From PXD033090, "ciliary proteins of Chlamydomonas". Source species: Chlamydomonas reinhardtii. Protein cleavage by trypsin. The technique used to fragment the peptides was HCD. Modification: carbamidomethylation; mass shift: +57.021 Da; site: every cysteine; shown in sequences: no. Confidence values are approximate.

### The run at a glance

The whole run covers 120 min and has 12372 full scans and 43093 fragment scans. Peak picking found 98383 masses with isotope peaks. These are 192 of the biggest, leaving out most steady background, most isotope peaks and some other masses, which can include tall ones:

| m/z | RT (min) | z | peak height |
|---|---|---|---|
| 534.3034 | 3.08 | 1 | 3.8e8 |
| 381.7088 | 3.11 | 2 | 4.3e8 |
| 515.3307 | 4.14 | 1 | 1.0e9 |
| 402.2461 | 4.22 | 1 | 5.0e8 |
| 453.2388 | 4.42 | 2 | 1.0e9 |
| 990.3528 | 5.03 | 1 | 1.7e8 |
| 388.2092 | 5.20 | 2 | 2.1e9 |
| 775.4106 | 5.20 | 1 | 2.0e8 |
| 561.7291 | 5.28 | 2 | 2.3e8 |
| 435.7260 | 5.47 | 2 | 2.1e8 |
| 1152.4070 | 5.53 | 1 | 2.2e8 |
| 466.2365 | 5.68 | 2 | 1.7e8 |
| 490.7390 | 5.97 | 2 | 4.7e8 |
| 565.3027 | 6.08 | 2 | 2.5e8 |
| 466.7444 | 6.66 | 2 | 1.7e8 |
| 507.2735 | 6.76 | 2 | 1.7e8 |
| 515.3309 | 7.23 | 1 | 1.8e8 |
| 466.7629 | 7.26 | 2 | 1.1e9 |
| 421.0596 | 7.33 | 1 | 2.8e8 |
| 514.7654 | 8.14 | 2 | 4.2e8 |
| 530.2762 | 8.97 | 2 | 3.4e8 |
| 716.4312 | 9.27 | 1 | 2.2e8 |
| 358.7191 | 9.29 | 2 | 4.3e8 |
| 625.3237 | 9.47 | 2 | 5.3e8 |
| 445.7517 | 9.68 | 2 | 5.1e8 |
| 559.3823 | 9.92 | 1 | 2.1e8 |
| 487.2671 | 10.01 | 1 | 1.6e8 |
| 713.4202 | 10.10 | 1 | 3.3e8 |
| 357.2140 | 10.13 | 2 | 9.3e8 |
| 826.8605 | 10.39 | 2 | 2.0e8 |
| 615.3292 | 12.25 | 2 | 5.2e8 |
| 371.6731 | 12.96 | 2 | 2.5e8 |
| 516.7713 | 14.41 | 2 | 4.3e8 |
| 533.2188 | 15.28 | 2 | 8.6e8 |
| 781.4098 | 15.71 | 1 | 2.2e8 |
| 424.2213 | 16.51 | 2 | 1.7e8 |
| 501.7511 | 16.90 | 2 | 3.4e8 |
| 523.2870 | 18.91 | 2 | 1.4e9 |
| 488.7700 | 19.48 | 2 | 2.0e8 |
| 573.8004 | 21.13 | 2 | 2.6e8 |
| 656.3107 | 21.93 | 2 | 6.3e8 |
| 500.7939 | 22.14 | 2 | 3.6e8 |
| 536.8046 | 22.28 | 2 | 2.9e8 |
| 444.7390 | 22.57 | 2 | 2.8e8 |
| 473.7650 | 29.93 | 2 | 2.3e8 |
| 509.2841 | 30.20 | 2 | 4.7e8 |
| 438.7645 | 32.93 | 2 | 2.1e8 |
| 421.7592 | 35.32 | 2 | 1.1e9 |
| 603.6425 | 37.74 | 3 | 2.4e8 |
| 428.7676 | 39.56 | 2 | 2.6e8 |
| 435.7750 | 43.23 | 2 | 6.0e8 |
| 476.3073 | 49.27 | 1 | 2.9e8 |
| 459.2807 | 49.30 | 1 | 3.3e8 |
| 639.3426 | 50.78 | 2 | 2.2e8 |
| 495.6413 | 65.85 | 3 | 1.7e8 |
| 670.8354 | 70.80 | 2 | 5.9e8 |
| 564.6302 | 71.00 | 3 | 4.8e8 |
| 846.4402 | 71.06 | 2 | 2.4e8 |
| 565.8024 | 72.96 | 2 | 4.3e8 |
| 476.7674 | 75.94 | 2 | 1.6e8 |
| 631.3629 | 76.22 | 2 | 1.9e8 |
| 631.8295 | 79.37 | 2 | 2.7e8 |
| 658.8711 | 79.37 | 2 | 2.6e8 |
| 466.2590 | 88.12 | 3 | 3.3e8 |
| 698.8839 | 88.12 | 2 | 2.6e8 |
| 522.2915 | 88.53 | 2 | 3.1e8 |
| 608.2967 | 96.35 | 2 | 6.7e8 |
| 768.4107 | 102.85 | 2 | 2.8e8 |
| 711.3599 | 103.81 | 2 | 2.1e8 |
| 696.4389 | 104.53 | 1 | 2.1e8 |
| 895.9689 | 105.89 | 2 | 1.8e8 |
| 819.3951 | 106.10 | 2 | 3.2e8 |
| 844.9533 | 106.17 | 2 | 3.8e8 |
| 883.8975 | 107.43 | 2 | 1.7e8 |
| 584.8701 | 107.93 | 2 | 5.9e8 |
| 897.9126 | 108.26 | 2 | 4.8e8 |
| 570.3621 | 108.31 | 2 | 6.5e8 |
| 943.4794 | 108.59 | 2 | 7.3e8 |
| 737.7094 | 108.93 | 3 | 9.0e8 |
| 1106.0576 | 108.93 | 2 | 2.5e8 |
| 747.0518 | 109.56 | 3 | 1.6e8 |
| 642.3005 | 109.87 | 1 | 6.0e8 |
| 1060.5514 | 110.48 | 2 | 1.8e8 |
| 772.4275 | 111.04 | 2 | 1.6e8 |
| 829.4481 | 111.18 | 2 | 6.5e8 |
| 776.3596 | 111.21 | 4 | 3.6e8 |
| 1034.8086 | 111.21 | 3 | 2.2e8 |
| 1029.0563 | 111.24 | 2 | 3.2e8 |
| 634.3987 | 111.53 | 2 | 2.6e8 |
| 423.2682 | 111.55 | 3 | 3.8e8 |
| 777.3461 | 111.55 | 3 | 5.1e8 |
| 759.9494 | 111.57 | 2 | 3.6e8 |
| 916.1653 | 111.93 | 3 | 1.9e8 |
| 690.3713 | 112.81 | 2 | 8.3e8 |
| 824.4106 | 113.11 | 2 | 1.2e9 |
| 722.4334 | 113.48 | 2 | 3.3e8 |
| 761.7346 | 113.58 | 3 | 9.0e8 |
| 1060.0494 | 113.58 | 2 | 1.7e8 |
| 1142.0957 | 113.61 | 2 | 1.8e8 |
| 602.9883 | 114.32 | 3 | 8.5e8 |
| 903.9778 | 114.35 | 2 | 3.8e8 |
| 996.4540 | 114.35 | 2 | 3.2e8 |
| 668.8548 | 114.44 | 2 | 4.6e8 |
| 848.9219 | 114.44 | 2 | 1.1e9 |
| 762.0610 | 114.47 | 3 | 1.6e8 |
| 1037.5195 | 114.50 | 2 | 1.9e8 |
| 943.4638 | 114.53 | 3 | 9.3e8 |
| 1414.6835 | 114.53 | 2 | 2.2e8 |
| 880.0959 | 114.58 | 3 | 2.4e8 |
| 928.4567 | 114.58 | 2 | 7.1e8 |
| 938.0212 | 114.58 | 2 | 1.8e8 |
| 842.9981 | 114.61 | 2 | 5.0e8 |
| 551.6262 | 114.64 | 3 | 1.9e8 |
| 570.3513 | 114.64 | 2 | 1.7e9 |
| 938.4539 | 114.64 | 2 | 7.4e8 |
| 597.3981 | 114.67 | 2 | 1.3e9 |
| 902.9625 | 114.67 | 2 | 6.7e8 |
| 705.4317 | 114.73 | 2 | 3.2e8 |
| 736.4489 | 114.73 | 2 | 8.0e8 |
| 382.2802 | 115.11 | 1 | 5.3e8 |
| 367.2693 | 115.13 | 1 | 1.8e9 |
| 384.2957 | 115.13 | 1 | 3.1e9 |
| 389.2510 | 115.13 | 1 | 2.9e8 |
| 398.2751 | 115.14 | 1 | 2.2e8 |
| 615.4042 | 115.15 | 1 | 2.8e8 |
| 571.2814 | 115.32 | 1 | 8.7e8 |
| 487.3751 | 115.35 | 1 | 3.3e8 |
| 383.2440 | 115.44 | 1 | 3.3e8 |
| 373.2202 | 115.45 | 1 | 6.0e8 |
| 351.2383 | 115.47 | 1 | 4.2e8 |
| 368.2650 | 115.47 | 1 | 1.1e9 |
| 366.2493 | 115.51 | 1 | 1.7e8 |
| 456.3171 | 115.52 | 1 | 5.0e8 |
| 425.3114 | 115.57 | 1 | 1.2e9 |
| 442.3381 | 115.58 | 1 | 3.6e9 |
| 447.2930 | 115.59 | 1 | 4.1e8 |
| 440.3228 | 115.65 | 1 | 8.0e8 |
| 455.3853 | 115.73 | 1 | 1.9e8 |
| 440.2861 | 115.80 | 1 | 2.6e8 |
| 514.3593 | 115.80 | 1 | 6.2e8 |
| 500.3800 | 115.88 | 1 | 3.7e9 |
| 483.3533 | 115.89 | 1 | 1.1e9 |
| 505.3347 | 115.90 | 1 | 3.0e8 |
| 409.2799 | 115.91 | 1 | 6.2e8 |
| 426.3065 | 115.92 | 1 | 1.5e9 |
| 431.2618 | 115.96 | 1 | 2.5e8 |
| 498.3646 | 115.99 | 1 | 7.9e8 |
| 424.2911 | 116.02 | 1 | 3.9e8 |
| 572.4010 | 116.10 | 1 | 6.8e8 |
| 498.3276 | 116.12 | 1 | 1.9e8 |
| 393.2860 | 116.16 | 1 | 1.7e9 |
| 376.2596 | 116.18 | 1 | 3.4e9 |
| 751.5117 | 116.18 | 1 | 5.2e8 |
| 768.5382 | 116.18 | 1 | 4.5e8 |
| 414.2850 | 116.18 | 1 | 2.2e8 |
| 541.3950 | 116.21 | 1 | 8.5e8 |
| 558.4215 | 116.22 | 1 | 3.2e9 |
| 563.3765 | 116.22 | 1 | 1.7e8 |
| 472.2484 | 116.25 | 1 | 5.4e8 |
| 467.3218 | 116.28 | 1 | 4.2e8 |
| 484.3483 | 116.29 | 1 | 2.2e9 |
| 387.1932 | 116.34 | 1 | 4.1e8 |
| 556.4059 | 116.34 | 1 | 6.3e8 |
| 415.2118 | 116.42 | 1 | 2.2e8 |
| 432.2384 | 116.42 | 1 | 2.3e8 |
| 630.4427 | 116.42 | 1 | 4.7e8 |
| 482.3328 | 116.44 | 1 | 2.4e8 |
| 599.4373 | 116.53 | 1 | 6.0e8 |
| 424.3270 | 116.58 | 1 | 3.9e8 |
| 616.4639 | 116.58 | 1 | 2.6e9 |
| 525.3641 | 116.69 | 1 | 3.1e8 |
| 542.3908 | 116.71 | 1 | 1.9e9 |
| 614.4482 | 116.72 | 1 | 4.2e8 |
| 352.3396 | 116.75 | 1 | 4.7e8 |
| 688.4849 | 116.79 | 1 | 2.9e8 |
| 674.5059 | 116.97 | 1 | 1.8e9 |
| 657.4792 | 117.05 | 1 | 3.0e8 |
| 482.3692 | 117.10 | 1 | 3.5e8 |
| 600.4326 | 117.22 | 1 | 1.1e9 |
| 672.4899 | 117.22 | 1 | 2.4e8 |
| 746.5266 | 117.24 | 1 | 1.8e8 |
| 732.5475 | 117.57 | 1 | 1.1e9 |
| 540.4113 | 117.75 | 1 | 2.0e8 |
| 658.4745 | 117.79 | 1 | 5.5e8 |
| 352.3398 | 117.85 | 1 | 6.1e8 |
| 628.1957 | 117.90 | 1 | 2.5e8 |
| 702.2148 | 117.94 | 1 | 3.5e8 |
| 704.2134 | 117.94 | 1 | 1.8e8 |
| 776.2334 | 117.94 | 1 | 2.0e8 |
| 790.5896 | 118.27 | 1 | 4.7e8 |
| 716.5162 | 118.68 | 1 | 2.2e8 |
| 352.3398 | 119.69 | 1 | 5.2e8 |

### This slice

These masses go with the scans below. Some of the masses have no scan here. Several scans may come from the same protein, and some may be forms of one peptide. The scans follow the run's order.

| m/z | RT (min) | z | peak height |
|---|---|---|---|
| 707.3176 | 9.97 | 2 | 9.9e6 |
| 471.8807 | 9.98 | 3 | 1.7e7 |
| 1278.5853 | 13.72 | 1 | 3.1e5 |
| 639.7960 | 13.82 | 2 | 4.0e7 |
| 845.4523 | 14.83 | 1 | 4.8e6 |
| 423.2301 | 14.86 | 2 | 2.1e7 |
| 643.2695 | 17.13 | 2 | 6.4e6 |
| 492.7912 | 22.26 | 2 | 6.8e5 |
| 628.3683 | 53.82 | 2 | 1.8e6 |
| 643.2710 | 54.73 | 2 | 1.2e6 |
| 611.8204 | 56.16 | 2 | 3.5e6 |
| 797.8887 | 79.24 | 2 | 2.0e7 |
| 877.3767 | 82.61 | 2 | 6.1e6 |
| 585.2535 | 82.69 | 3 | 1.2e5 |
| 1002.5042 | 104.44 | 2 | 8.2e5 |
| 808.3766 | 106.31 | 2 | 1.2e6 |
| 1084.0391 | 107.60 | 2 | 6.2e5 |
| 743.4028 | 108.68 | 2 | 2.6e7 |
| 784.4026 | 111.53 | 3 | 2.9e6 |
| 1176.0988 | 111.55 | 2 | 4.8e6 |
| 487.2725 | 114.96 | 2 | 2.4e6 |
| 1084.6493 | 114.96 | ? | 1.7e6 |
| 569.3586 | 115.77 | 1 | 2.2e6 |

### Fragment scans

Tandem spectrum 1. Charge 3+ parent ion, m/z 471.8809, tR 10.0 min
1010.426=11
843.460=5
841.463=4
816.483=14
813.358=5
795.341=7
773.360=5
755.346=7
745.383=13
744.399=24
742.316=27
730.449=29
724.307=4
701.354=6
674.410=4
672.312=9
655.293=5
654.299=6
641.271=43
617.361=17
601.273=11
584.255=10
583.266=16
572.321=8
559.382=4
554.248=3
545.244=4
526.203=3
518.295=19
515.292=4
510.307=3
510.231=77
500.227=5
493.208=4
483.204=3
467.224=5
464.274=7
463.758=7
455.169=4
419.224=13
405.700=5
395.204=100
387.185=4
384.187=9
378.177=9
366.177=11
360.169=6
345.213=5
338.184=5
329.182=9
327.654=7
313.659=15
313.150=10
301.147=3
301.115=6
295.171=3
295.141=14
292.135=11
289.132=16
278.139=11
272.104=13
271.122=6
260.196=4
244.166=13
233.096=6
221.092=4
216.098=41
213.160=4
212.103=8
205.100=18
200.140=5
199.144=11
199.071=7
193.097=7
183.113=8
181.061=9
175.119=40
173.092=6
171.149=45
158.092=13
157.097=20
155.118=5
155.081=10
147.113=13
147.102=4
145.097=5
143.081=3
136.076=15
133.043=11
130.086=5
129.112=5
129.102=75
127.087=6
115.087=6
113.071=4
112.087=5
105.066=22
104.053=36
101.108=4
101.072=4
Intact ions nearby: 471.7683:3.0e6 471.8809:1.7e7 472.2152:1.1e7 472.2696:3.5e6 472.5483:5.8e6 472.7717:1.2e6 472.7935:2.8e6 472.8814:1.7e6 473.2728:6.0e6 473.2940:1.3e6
Call: KCPGGTATMDGYR (confidence 99%)
Source protein: Tyrosine-protein kinase ephrin type A/B receptor-like domain-containing protein (CHLRE_16g650600v5, A8J9H7)
Peak annotations: [(175.12, "y1+"), (338.18, "y2+"), (395.20, "y3+"), (510.23, "y4+"), (641.27, "y5+"), (742.32, "y6+"), (813.36, "y7+"), (289.13, "b2+"), (500.23, "b5+"), (601.27, "b6+"), (301.15, "b6++"), (672.31, "b7+"), (773.36, "b8+"), (387.19, "b8++"), (158.09, "y1-NH3+"), (378.18, "y3-NH3+"), (493.21, "y4-NH3+"), (724.31, "y6-H2O+"), (795.34, "y7-H2O+"), (1010.43, "y10-H2O+"), (554.25, "y11-H2O++"), (271.12, "b2-H2O+"), (272.10, "b2-NH3+"), (483.20, "b5-NH3+"), (583.27, "b6-H2O+"), (584.26, "b6-NH3+"), (292.14, "b6-H2O++"), (654.30, "b7-H2O+"), (655.29, "b7-NH3+"), (327.65, "b7-H2O++"), (755.35, "b8-H2O+"), (101.11, "a1+"), (127.09, "int(PG-CO)"), (145.10, "int(TA-CO)"), (155.08, "int(PG)"), (173.09, "int(TA)"), (193.10, "int(GY-CO)"), (205.10, "int(TM-CO)"), (212.10, "int(PGG)"), (216.10, "int(GGT)"), (221.09, "int(GY)"), (233.10, "int(TM)"), (313.15, "int(PGGT)"), (384.19, "int(PGGTA)"), (104.05, "Imm-M"), (112.09, "Imm-R-NH3"), (129.11, "Imm-R"), (133.04, "Imm-C(cam)"), (136.08, "Imm-Y")]

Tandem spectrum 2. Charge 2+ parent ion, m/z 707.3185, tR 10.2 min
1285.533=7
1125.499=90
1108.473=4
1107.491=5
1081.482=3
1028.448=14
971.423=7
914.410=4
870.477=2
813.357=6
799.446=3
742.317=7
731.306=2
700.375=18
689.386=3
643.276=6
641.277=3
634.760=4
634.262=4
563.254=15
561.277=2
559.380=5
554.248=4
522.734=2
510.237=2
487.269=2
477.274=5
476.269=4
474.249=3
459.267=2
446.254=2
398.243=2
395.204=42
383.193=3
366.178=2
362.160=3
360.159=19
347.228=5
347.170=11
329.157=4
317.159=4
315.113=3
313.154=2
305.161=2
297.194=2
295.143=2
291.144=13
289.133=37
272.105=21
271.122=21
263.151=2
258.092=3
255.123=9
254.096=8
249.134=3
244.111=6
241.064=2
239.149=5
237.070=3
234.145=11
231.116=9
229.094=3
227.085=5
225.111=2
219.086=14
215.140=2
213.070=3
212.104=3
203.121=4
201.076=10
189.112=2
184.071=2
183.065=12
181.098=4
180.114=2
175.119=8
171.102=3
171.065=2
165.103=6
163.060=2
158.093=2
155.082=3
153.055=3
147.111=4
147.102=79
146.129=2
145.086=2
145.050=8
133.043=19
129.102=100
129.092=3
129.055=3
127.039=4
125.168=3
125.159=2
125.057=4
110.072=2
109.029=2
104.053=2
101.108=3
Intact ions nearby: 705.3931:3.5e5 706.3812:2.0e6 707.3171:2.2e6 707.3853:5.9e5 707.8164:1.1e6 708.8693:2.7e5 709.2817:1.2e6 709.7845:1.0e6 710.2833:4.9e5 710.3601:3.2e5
Same neutral mass as scan 1, at another charge and at about the same time. Shared peaks include scan 1's b2+, y1+, y3+, y4+, y5+, y6+ and y7+.
Call: KCPGGTATMDGYR (confidence 99%)
Source protein: Tyrosine-protein kinase ephrin type A/B receptor-like domain-containing protein (CHLRE_16g650600v5, A8J9H7)
Peak annotations: [(175.12, "y1+"), (395.20, "y3+"), (510.24, "y4+"), (641.28, "y5+"), (742.32, "y6+"), (813.36, "y7+"), (914.41, "y8+"), (971.42, "y9+"), (1028.45, "y10+"), (1125.50, "y11+"), (563.25, "y11++"), (1285.53, "y12+"), (643.28, "y12++"), (289.13, "b2+"), (158.09, "y1-NH3+"), (1107.49, "y11-H2O+"), (1108.47, "y11-NH3+"), (554.25, "y11-H2O++"), (634.26, "y12-H2O++"), (634.76, "y12-NH3++"), (271.12, "b2-H2O+"), (272.11, "b2-NH3+"), (101.11, "a1+"), (212.10, "int(PGG)"), (313.15, "int(PGGT)"), (315.11, "int(CPG)"), (104.05, "Imm-M"), (133.04, "Imm-C(cam)")]

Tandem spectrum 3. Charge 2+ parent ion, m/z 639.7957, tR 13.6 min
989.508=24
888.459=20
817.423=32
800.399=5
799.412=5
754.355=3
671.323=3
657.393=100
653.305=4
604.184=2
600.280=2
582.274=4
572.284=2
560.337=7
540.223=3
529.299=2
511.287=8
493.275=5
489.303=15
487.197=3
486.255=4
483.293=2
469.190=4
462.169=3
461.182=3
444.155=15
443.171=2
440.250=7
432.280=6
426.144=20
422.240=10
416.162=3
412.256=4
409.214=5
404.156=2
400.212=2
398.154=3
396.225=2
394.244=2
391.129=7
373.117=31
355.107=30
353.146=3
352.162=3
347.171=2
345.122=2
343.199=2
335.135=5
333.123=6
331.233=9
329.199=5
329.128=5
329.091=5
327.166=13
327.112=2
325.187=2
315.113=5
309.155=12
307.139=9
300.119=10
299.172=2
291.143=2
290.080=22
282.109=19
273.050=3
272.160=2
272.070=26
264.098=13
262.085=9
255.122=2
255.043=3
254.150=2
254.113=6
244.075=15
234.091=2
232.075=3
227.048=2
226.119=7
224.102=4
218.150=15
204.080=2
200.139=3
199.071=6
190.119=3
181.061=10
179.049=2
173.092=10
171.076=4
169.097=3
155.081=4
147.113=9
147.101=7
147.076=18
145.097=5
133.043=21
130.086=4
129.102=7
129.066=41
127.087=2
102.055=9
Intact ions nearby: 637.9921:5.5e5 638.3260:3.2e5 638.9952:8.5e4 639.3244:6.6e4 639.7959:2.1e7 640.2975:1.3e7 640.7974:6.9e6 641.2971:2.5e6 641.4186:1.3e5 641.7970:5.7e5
Call: ECTACPAGTIAK (confidence 99%)
Source protein: Tyrosine-protein kinase ephrin type A/B receptor-like domain-containing protein (CHLRE_16g650600v5, A8J9H7)
Peak annotations: [(147.11, "y1+"), (218.15, "y2+"), (331.23, "y3+"), (432.28, "y4+"), (489.30, "y5+"), (560.34, "y6+"), (657.39, "y7+"), (329.20, "y7++"), (817.42, "y8+"), (409.21, "y8++"), (888.46, "y9+"), (989.51, "y10+"), (290.08, "b2+"), (391.13, "b3+"), (462.17, "b4+"), (129.10, "y1-H2O+"), (130.09, "y1-NH3+"), (200.14, "y2-H2O+"), (272.16, "y6-NH3++"), (799.41, "y8-H2O+"), (800.40, "y8-NH3+"), (400.21, "y8-H2O++"), (486.26, "y10-H2O++"), (272.07, "b2-H2O+"), (373.12, "b3-H2O+"), (444.16, "b4-H2O+"), (604.18, "b5-H2O+"), (102.06, "a1+"), (262.09, "a2+"), (129.07, "int(AG)"), (145.10, "int(TA-CO)"), (155.08, "int(TA-H2O)"), (169.10, "int(PA)"), (173.09, "int(TA)"), (204.08, "int(AC-CO)"), (226.12, "int(PAG)"), (232.08, "int(AC)"), (315.11, "int(CTA-H2O)"), (327.17, "int(PAGT)"), (329.13, "int(ACP)"), (333.12, "int(CTA)"), (343.20, "int(AGTI)"), (440.25, "int(PAGTI)"), (511.29, "int(PAGTIA)"), (133.04, "Imm-C(cam)")]

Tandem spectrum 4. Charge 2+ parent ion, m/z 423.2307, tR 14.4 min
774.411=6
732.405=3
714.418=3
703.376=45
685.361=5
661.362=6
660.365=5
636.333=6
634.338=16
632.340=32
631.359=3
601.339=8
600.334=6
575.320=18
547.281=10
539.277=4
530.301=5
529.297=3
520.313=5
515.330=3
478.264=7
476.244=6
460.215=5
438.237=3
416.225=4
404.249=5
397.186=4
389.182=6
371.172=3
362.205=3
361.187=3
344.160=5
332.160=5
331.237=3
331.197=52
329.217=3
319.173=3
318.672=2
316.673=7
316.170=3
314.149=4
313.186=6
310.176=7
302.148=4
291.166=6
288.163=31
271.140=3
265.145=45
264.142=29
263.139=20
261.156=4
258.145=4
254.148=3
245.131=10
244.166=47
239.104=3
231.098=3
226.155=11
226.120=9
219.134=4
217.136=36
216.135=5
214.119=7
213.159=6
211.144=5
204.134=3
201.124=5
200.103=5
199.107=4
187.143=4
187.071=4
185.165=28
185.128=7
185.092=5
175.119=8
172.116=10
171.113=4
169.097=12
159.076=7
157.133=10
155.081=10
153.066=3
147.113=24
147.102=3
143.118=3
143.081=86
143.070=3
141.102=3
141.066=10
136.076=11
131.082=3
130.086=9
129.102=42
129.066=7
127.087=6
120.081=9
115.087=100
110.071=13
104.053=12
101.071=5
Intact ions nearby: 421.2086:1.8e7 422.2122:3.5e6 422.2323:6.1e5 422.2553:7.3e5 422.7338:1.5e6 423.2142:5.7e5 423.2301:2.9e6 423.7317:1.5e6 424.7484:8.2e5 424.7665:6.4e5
Call: AAAGPFSPK (confidence 99%)
Source protein: Tyrosine-protein kinase ephrin type A/B receptor-like domain-containing protein (CHLRE_16g650600v5, A8J9H7)
Peak annotations: [(147.11, "y1+"), (244.17, "y2+"), (331.20, "y3+"), (478.26, "y4+"), (575.32, "y5+"), (288.16, "y5++"), (632.34, "y6+"), (316.67, "y6++"), (703.38, "y7+"), (774.41, "y8+"), (143.08, "b2+"), (214.12, "b3+"), (271.14, "b4+"), (129.10, "y1-H2O+"), (130.09, "y1-NH3+"), (226.16, "y2-H2O+"), (313.19, "y3-H2O+"), (685.36, "y7-H2O+"), (115.09, "a2+"), (101.07, "int(AG-CO)"), (127.09, "int(GP-CO)"), (129.07, "int(AG)"), (155.08, "int(GP)"), (185.09, "int(SP)"), (200.10, "int(AAG)"), (226.12, "int(AGP)"), (302.15, "int(GPF)"), (314.15, "int(PFS-H2O)"), (332.16, "int(PFS)"), (389.18, "int(GPFS)"), (120.08, "Imm-F")]

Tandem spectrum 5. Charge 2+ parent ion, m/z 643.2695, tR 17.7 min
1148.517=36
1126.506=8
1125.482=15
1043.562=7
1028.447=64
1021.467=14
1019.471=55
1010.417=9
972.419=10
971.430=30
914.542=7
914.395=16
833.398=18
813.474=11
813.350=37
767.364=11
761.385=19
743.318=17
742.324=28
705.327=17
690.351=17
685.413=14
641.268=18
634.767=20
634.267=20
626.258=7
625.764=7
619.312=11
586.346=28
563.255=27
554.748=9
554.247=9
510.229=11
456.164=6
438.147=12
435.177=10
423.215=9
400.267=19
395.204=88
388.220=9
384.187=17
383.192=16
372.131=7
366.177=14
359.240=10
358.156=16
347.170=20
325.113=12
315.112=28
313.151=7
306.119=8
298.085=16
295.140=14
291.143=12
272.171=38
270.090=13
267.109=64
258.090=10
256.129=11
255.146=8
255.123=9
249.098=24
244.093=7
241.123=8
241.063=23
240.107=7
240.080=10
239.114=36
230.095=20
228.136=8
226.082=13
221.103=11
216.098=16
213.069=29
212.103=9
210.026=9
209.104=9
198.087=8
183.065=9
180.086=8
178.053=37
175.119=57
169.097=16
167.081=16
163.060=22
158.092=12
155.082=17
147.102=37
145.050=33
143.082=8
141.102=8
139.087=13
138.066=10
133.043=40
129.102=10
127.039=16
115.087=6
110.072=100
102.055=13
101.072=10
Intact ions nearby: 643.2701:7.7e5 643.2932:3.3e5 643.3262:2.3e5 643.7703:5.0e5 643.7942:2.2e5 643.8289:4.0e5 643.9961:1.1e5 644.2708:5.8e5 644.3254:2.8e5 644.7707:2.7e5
Compared with scan 1, the neutral mass is about 128.10 Da lighter. Recurring here: scan 1's y1+, y3+, y4+, y5+, y6+ and y7+. Moved by the same mass: scan 1's b5+ to 372.13 (b4+ here).
Call: CPGGTATMDGYR (confidence 99%)
Source protein: Tyrosine-protein kinase ephrin type A/B receptor-like domain-containing protein (CHLRE_16g650600v5, A8J9H7)
Peak annotations: [(175.12, "y1+"), (395.20, "y3+"), (510.23, "y4+"), (641.27, "y5+"), (742.32, "y6+"), (813.35, "y7+"), (914.40, "y8+"), (971.43, "y9+"), (1028.45, "y10+"), (1125.48, "y11+"), (563.26, "y11++"), (258.09, "b2+"), (315.11, "b3+"), (372.13, "b4+"), (158.09, "y1-NH3+"), (1010.42, "y10-H2O+"), (554.25, "y11-H2O++"), (554.75, "y11-NH3++"), (240.08, "b2-H2O+"), (133.04, "a1+"), (230.10, "a2+"), (634.27, "p-H2O++"), (634.77, "p-NH3++"), (198.09, "int(GGT-H2O)"), (212.10, "int(PGG)"), (216.10, "int(GGT)"), (313.15, "int(PGGT)"), (384.19, "int(PGGTA)")]
Probably mixed in: HEWQCGEALR/2 at m/z 643.29, with b2+ 267.11, y3+ 359.24, y7+ 833.40, y8+ 1019.47, y9+ 1148.52

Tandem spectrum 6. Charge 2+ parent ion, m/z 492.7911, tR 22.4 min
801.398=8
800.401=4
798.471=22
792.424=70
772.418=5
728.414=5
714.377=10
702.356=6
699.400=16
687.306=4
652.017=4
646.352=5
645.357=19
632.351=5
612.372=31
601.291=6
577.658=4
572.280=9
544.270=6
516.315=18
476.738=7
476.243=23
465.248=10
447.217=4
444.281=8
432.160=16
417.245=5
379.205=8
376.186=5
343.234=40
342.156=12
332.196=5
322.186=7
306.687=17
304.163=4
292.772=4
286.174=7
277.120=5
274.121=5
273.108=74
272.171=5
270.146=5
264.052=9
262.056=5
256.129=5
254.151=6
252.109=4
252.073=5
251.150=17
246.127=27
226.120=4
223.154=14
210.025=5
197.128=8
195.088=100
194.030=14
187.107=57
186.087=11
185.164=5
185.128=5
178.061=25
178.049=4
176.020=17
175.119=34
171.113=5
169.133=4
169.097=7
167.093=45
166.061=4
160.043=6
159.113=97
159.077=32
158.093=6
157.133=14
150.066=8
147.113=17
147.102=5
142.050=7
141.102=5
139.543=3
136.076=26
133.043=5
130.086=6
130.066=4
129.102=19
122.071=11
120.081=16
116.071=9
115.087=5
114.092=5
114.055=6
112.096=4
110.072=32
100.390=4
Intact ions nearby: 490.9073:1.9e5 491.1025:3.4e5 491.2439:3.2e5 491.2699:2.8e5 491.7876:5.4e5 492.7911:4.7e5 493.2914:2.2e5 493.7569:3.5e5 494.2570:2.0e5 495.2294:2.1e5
Call: SVVSPATPVK (confidence 99%)
Source protein: Tyrosine-protein kinase ephrin type A/B receptor-like domain-containing protein (CHLRE_16g650600v5, A8J9H7)
Peak annotations: [(147.11, "y1+"), (343.23, "y3+"), (444.28, "y4+"), (612.37, "y6+"), (306.69, "y6++"), (699.40, "y7+"), (798.47, "y8+"), (187.11, "b2+"), (286.17, "b3+"), (129.10, "y1-H2O+"), (130.09, "y1-NH3+"), (169.10, "b2-H2O+"), (159.11, "a2+"), (256.13, "int(SPA)"), (270.15, "int(PAT)")]

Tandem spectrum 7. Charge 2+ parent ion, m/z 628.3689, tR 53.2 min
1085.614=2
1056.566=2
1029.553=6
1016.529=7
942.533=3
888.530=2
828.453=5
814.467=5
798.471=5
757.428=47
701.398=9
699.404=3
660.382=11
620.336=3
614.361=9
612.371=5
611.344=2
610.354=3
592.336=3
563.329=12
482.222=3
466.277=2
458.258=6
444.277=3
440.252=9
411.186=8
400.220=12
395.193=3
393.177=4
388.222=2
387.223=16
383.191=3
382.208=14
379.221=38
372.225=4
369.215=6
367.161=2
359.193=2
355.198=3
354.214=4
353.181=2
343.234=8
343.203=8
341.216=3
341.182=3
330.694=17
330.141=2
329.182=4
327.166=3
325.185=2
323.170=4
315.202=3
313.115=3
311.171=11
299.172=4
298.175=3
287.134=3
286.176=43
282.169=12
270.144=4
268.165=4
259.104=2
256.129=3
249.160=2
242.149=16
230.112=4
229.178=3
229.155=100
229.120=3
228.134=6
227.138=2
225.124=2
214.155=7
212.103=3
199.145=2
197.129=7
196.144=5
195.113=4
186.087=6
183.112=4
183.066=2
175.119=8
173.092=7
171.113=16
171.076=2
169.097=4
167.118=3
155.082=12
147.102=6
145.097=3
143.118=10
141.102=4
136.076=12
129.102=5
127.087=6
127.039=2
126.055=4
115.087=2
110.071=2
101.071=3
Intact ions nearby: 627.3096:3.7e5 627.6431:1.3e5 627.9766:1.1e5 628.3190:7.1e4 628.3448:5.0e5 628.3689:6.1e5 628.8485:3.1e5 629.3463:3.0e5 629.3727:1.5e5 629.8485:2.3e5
Compared with scan 6, this peptide measures about 271.16 Da heavier. Shared peaks include scan 6's y3+, y4+, y6+, y7+ and y8+. Moved by the same mass: scan 6's b2+ to 458.26 (b5+ here).
Call: AVTSVVSPATPVK (confidence 99%)
Source protein: Tyrosine-protein kinase ephrin type A/B receptor-like domain-containing protein (CHLRE_16g650600v5, A8J9H7)
Peak annotations: [(343.23, "y3+"), (444.28, "y4+"), (612.37, "y6+"), (699.40, "y7+"), (798.47, "y8+"), (1085.61, "y11+"), (171.11, "b2+"), (359.19, "b4+"), (458.26, "b5+"), (129.10, "y1-H2O+"), (229.16, "y2-NH3+"), (298.18, "y6-NH3++"), (341.18, "b4-H2O+"), (440.25, "b5-H2O+"), (143.12, "a2+"), (256.13, "int(SPA)"), (268.17, "int(SVV-H2O)"), (270.14, "int(PAT)"), (286.18, "int(SVV)"), (355.20, "int(VSPA)"), (369.22, "int(ATPV)"), (387.22, "int(VTSV)")]

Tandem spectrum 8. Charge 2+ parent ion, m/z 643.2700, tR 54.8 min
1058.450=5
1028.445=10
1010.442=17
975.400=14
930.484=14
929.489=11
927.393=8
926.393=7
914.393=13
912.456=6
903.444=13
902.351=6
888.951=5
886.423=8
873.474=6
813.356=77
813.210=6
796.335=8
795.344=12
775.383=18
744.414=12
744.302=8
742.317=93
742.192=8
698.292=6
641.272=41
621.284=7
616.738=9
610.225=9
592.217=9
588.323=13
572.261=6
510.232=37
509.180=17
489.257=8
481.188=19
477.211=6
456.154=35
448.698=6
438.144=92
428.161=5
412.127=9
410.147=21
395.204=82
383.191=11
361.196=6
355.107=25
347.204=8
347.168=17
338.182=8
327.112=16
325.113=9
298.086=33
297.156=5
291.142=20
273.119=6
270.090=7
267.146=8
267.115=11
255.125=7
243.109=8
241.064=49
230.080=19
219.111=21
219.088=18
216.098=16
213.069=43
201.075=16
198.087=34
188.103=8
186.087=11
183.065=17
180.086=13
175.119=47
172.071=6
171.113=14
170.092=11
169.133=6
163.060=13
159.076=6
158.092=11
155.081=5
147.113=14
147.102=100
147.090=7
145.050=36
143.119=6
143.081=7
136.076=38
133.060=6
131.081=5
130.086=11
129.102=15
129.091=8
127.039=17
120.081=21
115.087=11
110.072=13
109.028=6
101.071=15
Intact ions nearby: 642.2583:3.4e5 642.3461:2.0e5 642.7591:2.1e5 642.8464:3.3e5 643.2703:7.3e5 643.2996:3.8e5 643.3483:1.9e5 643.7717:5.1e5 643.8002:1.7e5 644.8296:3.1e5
Same precursor as scan 5, but 37 min later. The peaks in common include that scan's y1+, y3+, y4+, y5+, y6+, y7+ and y10+.
Call: CPGGTATMDGYR (confidence 99%)
Source protein: Tyrosine-protein kinase ephrin type A/B receptor-like domain-containing protein (CHLRE_16g650600v5, A8J9H7)
Peak annotations: [(175.12, "y1+"), (338.18, "y2+"), (395.20, "y3+"), (510.23, "y4+"), (641.27, "y5+"), (742.32, "y6+"), (813.36, "y7+"), (1028.45, "y10+"), (158.09, "y1-NH3+"), (795.34, "y7-H2O+"), (796.34, "y7-NH3+"), (448.70, "y8-H2O++"), (477.21, "y9-H2O++"), (1010.44, "y10-H2O+"), (198.09, "int(GGT-H2O)"), (216.10, "int(GGT)"), (136.08, "Imm-Y")]

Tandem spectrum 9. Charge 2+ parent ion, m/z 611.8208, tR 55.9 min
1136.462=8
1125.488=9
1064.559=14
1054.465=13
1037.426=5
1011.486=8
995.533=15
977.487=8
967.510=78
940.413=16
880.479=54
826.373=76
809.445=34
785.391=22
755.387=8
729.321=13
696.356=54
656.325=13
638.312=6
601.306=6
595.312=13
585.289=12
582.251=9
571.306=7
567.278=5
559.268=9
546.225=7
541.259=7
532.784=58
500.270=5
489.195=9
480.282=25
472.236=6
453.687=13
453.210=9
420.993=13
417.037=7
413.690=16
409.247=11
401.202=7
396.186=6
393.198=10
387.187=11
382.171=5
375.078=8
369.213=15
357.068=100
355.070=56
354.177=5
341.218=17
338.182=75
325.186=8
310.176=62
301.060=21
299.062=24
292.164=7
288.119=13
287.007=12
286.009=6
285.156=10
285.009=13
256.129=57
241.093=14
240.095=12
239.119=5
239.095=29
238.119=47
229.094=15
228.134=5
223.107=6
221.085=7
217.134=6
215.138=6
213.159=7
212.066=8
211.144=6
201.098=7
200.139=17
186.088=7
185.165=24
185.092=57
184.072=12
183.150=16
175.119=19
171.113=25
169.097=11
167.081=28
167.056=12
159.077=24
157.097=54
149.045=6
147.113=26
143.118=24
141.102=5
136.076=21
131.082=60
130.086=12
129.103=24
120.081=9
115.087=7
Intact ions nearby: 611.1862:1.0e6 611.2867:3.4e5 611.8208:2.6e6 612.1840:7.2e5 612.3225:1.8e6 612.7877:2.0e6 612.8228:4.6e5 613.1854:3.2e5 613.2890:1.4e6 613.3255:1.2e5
Call: SAPSAITDAVYK (confidence 99%)
Source protein: Tyrosine-protein kinase ephrin type A/B receptor-like domain-containing protein (CHLRE_16g650600v5, A8J9H7)
Peak annotations: [(147.11, "y1+"), (310.18, "y2+"), (409.25, "y3+"), (480.28, "y4+"), (595.31, "y5+"), (696.36, "y6+"), (809.45, "y7+"), (880.48, "y8+"), (967.51, "y9+"), (1064.56, "y10+"), (532.78, "y10++"), (159.08, "b2+"), (256.13, "b3+"), (129.10, "y1-H2O+"), (130.09, "y1-NH3+"), (292.16, "y2-H2O+"), (238.12, "b3-H2O+"), (396.19, "b5-H2O+"), (131.08, "a2+"), (228.13, "a3+"), (288.12, "int(TDA)"), (369.21, "int(PSAI)"), (387.19, "int(TDAV)"), (401.20, "int(AITD)"), (585.29, "int(PSAITD)"), (136.08, "Imm-Y")]

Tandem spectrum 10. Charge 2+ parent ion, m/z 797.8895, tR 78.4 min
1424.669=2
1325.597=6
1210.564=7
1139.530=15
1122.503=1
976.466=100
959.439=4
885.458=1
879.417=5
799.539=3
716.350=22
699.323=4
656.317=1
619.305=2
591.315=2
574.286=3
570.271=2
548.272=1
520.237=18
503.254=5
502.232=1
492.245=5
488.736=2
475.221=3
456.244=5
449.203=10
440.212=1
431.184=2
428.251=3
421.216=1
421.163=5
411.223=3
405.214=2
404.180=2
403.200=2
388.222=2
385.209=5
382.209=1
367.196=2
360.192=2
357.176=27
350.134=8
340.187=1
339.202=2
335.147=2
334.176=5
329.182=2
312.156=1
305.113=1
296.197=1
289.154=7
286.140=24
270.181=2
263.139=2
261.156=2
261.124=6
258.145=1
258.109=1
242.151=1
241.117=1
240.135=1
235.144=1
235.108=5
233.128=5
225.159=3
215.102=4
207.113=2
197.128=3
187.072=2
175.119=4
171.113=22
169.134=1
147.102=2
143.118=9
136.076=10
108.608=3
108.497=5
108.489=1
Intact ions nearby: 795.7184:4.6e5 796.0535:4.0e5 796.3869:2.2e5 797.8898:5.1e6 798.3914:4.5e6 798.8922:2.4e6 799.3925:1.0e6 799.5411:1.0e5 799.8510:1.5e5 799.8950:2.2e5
Call: VAVDAYPYPVGQCR (confidence 99%)
Source protein: Tyrosine-protein kinase ephrin type A/B receptor-like domain-containing protein (CHLRE_16g650600v5, A8J9H7)
Peak annotations: [(175.12, "y1+"), (335.15, "y2+"), (520.24, "y4+"), (440.21, "y7++"), (488.74, "y8++"), (1139.53, "y9+"), (570.27, "y9++"), (1210.56, "y10+"), (1325.60, "y11+"), (1424.67, "y12+"), (171.11, "b2+"), (270.18, "b3+"), (385.21, "b4+"), (456.24, "b5+"), (619.31, "b6+"), (716.35, "b7+"), (879.42, "b8+"), (976.47, "b9+"), (699.32, "y6-NH3+"), (959.44, "y8-NH3+"), (1122.50, "y9-NH3+"), (367.20, "b4-H2O+"), (143.12, "a2+"), (428.25, "a5+"), (591.32, "a6+"), (169.13, "int(PV-CO)"), (187.07, "int(DA)"), (197.13, "int(PV)"), (207.11, "int(AY-CO)"), (215.10, "int(VD)"), (233.13, "int(YP-CO)"), (235.11, "int(AY)"), (261.12, "int(YP)"), (286.14, "int(AVD)"), (350.13, "int(DAY)"), (357.18, "int(AVDA)"), (360.19, "int(YPV)"), (382.21, "int(PVGQ)"), (449.20, "int(VDAY)"), (136.08, "Imm-Y")]

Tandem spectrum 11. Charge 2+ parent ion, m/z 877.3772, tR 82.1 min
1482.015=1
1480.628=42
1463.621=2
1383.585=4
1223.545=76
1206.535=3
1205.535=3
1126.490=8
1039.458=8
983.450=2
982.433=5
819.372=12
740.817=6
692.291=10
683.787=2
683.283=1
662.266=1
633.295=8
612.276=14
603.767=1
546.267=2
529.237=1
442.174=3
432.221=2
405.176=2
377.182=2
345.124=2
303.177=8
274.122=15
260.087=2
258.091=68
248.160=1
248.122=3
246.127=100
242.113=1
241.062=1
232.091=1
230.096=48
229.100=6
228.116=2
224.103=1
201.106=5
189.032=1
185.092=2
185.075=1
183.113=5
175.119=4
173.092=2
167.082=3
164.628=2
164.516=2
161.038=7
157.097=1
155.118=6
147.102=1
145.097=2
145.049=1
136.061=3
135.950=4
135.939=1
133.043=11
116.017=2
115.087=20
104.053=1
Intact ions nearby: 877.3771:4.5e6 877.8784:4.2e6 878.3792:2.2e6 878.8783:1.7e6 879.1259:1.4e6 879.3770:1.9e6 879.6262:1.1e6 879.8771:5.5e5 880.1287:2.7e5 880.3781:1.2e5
Call: CIPCPSGYWSNEGAR (confidence 99%)
Source protein: Tyrosine-protein kinase ephrin type A/B receptor-like domain-containing protein (CHLRE_16g650600v5, A8J9H7)
Peak annotations: [(175.12, "y1+"), (303.18, "y3+"), (432.22, "y4+"), (546.27, "y5+"), (633.30, "y6+"), (819.37, "y7+"), (982.43, "y8+"), (1039.46, "y9+"), (1126.49, "y10+"), (1223.55, "y11+"), (612.28, "y11++"), (1383.59, "y12+"), (692.29, "y12++"), (1480.63, "y13+"), (740.82, "y13++"), (274.12, "b2+"), (529.24, "y5-NH3+"), (1205.54, "y11-H2O+"), (603.77, "y11-NH3++"), (683.28, "y12-H2O++"), (133.04, "a1+"), (246.13, "a2+"), (157.10, "int(PS-CO)"), (167.08, "int(PS-H2O)"), (185.09, "int(PS)"), (224.10, "int(PSG-H2O)"), (230.10, "int(PC-CO)"), (242.11, "int(PSG)"), (258.09, "int(PC)"), (345.12, "int(CPS)"), (405.18, "int(PSGY)"), (442.17, "int(PCPS)"), (683.79, "y12-H2O++ isotope"), (1206.54, "y11-H2O+ isotope")]

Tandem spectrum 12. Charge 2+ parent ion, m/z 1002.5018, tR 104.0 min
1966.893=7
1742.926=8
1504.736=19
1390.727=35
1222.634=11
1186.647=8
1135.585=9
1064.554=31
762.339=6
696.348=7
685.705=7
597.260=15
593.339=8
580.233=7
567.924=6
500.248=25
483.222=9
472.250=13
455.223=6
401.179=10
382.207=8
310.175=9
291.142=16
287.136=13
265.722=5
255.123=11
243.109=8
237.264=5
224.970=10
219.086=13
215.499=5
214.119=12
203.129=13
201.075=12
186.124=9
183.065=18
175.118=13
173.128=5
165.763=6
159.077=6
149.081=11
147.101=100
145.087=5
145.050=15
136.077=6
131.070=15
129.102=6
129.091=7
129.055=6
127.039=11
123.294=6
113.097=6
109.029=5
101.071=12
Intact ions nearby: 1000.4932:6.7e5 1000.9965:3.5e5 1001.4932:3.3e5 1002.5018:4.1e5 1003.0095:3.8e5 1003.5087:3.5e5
Against scan 9, this peptide measures about 781.36 Da heavier. The peaks in common include that scan's y2+, y6+ and y10+.
Call: TGQNVNPASAPSAITDAVYK (confidence 90%)
Source protein: Tyrosine-protein kinase ephrin type A/B receptor-like domain-containing protein (CHLRE_16g650600v5, A8J9H7)
Peak annotations: [(310.18, "y2+"), (696.35, "y6+"), (1064.55, "y10+"), (1135.59, "y11+"), (1222.63, "y12+"), (1390.73, "y14+"), (159.08, "b2+"), (287.14, "b3+"), (401.18, "b4+"), (500.25, "b5+"), (129.10, "y1-H2O+"), (483.22, "b5-NH3+"), (597.26, "b6-NH3+"), (472.25, "a5+"), (382.21, "int(VNPA)"), (101.07, "Imm-Q"), (136.08, "Imm-Y")]

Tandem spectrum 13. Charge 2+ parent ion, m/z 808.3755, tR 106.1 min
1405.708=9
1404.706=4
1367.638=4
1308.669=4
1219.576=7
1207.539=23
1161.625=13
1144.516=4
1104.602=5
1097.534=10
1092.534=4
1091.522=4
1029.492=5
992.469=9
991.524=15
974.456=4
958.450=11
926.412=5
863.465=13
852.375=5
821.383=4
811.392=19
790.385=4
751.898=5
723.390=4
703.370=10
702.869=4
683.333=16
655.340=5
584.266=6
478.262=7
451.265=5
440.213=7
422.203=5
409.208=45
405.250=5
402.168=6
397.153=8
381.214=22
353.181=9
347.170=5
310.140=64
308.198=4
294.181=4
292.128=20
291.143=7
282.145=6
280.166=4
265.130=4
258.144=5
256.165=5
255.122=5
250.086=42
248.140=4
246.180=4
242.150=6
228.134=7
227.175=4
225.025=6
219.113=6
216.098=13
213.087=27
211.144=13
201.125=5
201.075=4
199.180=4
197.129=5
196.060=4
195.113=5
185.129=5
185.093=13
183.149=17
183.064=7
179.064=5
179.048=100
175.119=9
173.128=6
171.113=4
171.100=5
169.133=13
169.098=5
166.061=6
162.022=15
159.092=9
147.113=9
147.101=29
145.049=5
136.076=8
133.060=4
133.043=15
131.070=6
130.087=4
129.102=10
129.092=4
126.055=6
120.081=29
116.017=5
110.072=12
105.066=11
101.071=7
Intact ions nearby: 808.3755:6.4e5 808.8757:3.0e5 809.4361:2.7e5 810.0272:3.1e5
Call: DPPVPPSASSGVQFAC (confidence 99%)
Source protein: Tyrosine-protein kinase ephrin type A/B receptor-like domain-containing protein (CHLRE_16g650600v5, A8J9H7)
Peak annotations: [(179.05, "y1+"), (250.09, "y2+"), (397.15, "y3+"), (926.41, "y9+"), (1207.54, "y12+"), (213.09, "b2+"), (310.14, "b3+"), (409.21, "b4+"), (992.47, "b11+"), (292.13, "b3-H2O+"), (974.46, "b11-H2O+"), (185.09, "a2+"), (282.15, "a3+"), (381.21, "a4+"), (294.18, "int(PPV)"), (347.17, "int(QFA)"), (353.18, "int(PPSA)"), (440.21, "int(PPSAS)"), (478.26, "int(PVPPS)"), (101.07, "Imm-Q"), (120.08, "Imm-F"), (133.04, "Imm-C(cam)")]

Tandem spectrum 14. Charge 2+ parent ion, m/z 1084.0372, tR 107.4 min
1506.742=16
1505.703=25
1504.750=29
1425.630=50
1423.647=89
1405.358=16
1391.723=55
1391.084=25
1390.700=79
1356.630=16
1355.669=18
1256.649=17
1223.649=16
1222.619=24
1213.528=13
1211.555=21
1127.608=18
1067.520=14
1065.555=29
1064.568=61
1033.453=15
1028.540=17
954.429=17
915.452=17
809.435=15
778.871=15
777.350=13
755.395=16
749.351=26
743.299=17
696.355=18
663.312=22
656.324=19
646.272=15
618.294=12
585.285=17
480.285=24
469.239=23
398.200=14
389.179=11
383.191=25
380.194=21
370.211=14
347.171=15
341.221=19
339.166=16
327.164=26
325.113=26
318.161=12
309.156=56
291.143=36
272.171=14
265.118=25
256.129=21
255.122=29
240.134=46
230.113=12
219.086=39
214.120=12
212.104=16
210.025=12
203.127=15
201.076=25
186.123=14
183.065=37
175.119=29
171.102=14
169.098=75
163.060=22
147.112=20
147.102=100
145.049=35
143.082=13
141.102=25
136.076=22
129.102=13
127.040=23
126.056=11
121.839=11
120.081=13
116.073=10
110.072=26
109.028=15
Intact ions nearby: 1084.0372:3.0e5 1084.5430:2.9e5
Relative to scan 12, this peptide measures about 163.07 Da heavier. Shared peaks include scan 12's y6+, y10+, y12+ and y14+. Moved by the same mass: scan 12's b5+ to 663.31 (b6+ here).
Call: YTGQNVNPASAPSAITDAVYK (confidence 90%)
Source protein: Tyrosine-protein kinase ephrin type A/B receptor-like domain-containing protein (CHLRE_16g650600v5, A8J9H7)
Peak annotations: [(147.11, "y1+"), (480.29, "y4+"), (696.36, "y6+"), (809.44, "y7+"), (1064.57, "y10+"), (1222.62, "y12+"), (1390.70, "y14+"), (1504.75, "y15+"), (265.12, "b2+"), (663.31, "b6+"), (777.35, "b7+"), (129.10, "y1-H2O+"), (646.27, "b6-NH3+"), (749.35, "a7+"), (136.08, "Imm-Y")]

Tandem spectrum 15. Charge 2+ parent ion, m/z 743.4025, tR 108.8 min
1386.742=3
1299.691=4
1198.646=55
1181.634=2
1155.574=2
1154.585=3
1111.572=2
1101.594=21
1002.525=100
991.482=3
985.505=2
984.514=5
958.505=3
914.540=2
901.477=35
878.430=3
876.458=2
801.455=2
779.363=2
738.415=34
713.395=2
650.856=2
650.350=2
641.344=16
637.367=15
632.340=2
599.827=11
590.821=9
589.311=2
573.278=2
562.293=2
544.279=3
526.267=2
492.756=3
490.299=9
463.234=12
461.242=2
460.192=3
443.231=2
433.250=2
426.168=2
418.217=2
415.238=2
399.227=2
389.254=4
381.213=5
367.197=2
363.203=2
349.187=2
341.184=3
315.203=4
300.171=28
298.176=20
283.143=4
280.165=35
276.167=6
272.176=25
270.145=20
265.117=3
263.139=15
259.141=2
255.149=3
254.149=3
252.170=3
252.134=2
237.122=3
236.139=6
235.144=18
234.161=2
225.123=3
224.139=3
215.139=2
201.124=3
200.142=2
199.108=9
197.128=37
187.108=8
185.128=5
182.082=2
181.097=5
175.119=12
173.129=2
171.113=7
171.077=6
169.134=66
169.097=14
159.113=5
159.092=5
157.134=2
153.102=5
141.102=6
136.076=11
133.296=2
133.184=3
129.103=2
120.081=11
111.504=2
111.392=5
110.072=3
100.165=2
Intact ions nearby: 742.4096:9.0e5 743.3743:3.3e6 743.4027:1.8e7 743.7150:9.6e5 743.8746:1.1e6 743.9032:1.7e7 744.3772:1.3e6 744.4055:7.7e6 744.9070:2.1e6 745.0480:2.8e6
Call: VSTPVTYTFTITR (confidence 99%)
Source protein: Tyrosine-protein kinase ephrin type A/B receptor-like domain-containing protein (CHLRE_16g650600v5, A8J9H7)
Peak annotations: [(175.12, "y1+"), (276.17, "y2+"), (389.25, "y3+"), (490.30, "y4+"), (637.37, "y5+"), (738.42, "y6+"), (901.48, "y7+"), (1002.53, "y8+"), (1101.59, "y9+"), (1198.65, "y10+"), (599.83, "y10++"), (1299.69, "y11+"), (650.35, "y11++"), (187.11, "b2+"), (259.14, "y2-NH3+"), (984.51, "y8-H2O+"), (985.51, "y8-NH3+"), (492.76, "y8-H2O++"), (590.82, "y10-H2O++"), (641.34, "y11-H2O++"), (169.10, "b2-H2O+"), (270.15, "b3-H2O+"), (367.20, "b4-H2O+"), (159.11, "a2+"), (169.13, "int(PV-CO)"), (171.11, "int(TP-CO)"), (173.13, "int(VT-CO)"), (181.10, "int(TP-H2O)"), (197.13, "int(PV)"), (199.11, "int(TP)"), (201.12, "int(VT)"), (215.14, "int(TI)"), (237.12, "int(TY-CO)"), (265.12, "int(TY)"), (280.17, "int(TPV-H2O)"), (298.18, "int(TPV)"), (399.23, "int(TPVT)"), (461.24, "int(PVTY)"), (120.08, "Imm-F"), (136.08, "Imm-Y"), (650.86, "y11++ isotope")]
Probably mixed in: LAFYDYIGNNPAK/2 at m/z 743.37, with b2+ 185.13, y3+ 315.20, y7+ 713.40, y8+ 876.46, y9+ 991.48

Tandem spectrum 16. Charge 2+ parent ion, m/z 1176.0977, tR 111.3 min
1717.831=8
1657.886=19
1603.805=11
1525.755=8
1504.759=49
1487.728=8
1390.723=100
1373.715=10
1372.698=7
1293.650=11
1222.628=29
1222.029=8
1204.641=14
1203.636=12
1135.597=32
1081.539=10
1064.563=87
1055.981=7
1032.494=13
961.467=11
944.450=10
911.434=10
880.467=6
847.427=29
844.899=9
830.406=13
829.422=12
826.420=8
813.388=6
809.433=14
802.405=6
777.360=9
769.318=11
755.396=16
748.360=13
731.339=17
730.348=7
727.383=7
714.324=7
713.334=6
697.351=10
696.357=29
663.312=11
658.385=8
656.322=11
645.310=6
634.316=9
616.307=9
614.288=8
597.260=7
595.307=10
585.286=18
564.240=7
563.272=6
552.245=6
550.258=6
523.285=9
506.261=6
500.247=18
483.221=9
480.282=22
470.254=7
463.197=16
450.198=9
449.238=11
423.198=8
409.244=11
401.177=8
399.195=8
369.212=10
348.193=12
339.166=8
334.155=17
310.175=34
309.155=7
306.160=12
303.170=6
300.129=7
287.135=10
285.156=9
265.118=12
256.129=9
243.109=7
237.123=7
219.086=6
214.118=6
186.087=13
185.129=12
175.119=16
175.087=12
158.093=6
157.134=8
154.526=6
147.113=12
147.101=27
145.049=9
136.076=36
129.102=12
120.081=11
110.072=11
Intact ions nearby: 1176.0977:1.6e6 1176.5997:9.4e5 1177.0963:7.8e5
Against scan 14, the neutral mass is about 184.12 Da heavier. Recurring here: that scan's y1+, y4+, y6+, y7+, y10+, y12+, y14+ and y15+. Shifted by that mass: that scan's b2+ to 449.24 (b4+ here), b6+ to 847.43 (b8+ here), b7+ to 961.47 (b9+ here).
Call: ALYTGQNVNPASAPSAITDAVYK (confidence 99%)
Source protein: Tyrosine-protein kinase ephrin type A/B receptor-like domain-containing protein (CHLRE_16g650600v5, A8J9H7)
Peak annotations: [(147.11, "y1+"), (310.18, "y2+"), (409.24, "y3+"), (480.28, "y4+"), (595.31, "y5+"), (696.36, "y6+"), (809.43, "y7+"), (880.47, "y8+"), (1064.56, "y10+"), (1135.60, "y11+"), (1222.63, "y12+"), (1293.65, "y13+"), (1390.72, "y14+"), (1504.76, "y15+"), (1603.81, "y16+"), (802.41, "y16++"), (185.13, "b2+"), (348.19, "b3+"), (449.24, "b4+"), (506.26, "b5+"), (634.32, "b6+"), (748.36, "b7+"), (847.43, "b8+"), (961.47, "b9+"), (129.10, "y1-H2O+"), (1372.70, "y14-H2O+"), (1373.72, "y14-NH3+"), (1487.73, "y15-NH3+"), (616.31, "b6-H2O+"), (730.35, "b7-H2O+"), (731.34, "b7-NH3+"), (829.42, "b8-H2O+"), (830.41, "b8-NH3+"), (944.45, "b9-NH3+"), (157.13, "a2+"), (158.09, "int(GQ-CO)"), (186.09, "int(GQ)"), (214.12, "int(NV)"), (237.12, "int(YT-CO)"), (243.11, "int(QN)"), (256.13, "int(PAS)"), (265.12, "int(YT)"), (287.14, "int(TGQ)"), (300.13, "int(GQN)"), (369.21, "int(PSAI)"), (399.20, "int(GQNV)"), (401.18, "int(TGQN)"), (450.20, "int(YTGQ)"), (585.29, "int(PSAITD)"), (136.08, "Imm-Y")]

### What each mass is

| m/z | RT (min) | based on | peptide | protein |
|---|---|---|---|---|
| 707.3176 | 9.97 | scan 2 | KCPGGTATMDGYR | Tyrosine-protein kinase ephrin type A/B receptor-like domain-containing protein (A8J9H7) |
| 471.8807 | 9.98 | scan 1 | KCPGGTATMDGYR | Tyrosine-protein kinase ephrin type A/B receptor-like domain-containing protein (A8J9H7) |
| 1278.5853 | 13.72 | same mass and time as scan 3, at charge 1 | ECTACPAGTIAK | Tyrosine-protein kinase ephrin type A/B receptor-like domain-containing protein (A8J9H7) |
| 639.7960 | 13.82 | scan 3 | ECTACPAGTIAK | Tyrosine-protein kinase ephrin type A/B receptor-like domain-containing protein (A8J9H7) |
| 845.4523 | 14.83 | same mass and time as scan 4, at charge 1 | AAAGPFSPK | Tyrosine-protein kinase ephrin type A/B receptor-like domain-containing protein (A8J9H7) |
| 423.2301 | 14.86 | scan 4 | AAAGPFSPK | Tyrosine-protein kinase ephrin type A/B receptor-like domain-containing protein (A8J9H7) |
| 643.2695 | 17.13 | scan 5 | CPGGTATMDGYR | Tyrosine-protein kinase ephrin type A/B receptor-like domain-containing protein (A8J9H7) |
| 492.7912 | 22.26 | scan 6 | SVVSPATPVK | Tyrosine-protein kinase ephrin type A/B receptor-like domain-containing protein (A8J9H7) |
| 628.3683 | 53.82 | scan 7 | AVTSVVSPATPVK | Tyrosine-protein kinase ephrin type A/B receptor-like domain-containing protein (A8J9H7) |
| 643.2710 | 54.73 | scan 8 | CPGGTATMDGYR | Tyrosine-protein kinase ephrin type A/B receptor-like domain-containing protein (A8J9H7) |
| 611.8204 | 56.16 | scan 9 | SAPSAITDAVYK | Tyrosine-protein kinase ephrin type A/B receptor-like domain-containing protein (A8J9H7) |
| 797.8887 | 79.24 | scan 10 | VAVDAYPYPVGQCR | Tyrosine-protein kinase ephrin type A/B receptor-like domain-containing protein (A8J9H7) |
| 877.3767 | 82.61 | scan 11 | CIPCPSGYWSNEGAR | Tyrosine-protein kinase ephrin type A/B receptor-like domain-containing protein (A8J9H7) |
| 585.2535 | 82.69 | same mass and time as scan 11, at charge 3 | CIPCPSGYWSNEGAR | Tyrosine-protein kinase ephrin type A/B receptor-like domain-containing protein (A8J9H7) |
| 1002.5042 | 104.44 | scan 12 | TGQNVNPASAPSAITDAVYK | Tyrosine-protein kinase ephrin type A/B receptor-like domain-containing protein (A8J9H7) |
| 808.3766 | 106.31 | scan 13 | DPPVPPSASSGVQFAC | Tyrosine-protein kinase ephrin type A/B receptor-like domain-containing protein (A8J9H7) |
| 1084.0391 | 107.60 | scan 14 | YTGQNVNPASAPSAITDAVYK | Tyrosine-protein kinase ephrin type A/B receptor-like domain-containing protein (A8J9H7) |
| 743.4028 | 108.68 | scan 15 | VSTPVTYTFTITR | Tyrosine-protein kinase ephrin type A/B receptor-like domain-containing protein (A8J9H7) |
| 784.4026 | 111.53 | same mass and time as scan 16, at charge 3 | ALYTGQNVNPASAPSAITDAVYK | Tyrosine-protein kinase ephrin type A/B receptor-like domain-containing protein (A8J9H7) |
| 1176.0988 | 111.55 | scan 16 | ALYTGQNVNPASAPSAITDAVYK | Tyrosine-protein kinase ephrin type A/B receptor-like domain-containing protein (A8J9H7) |
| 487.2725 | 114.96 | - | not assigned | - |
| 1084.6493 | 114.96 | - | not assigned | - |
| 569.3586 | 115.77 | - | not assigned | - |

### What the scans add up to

- Scans 1, 2, 3, 4, 5, 6, 7, 8, 9, 10, 11, 12, 13, 14, 15 and 16: 14 peptides of Tyrosine-protein kinase ephrin type A/B receptor-like domain-containing protein (CHLRE_16g650600v5, A8J9H7). These scans cover residues 865-890, 1037-1075, 1117-1125 and 1201-1254 of its 1987 residues.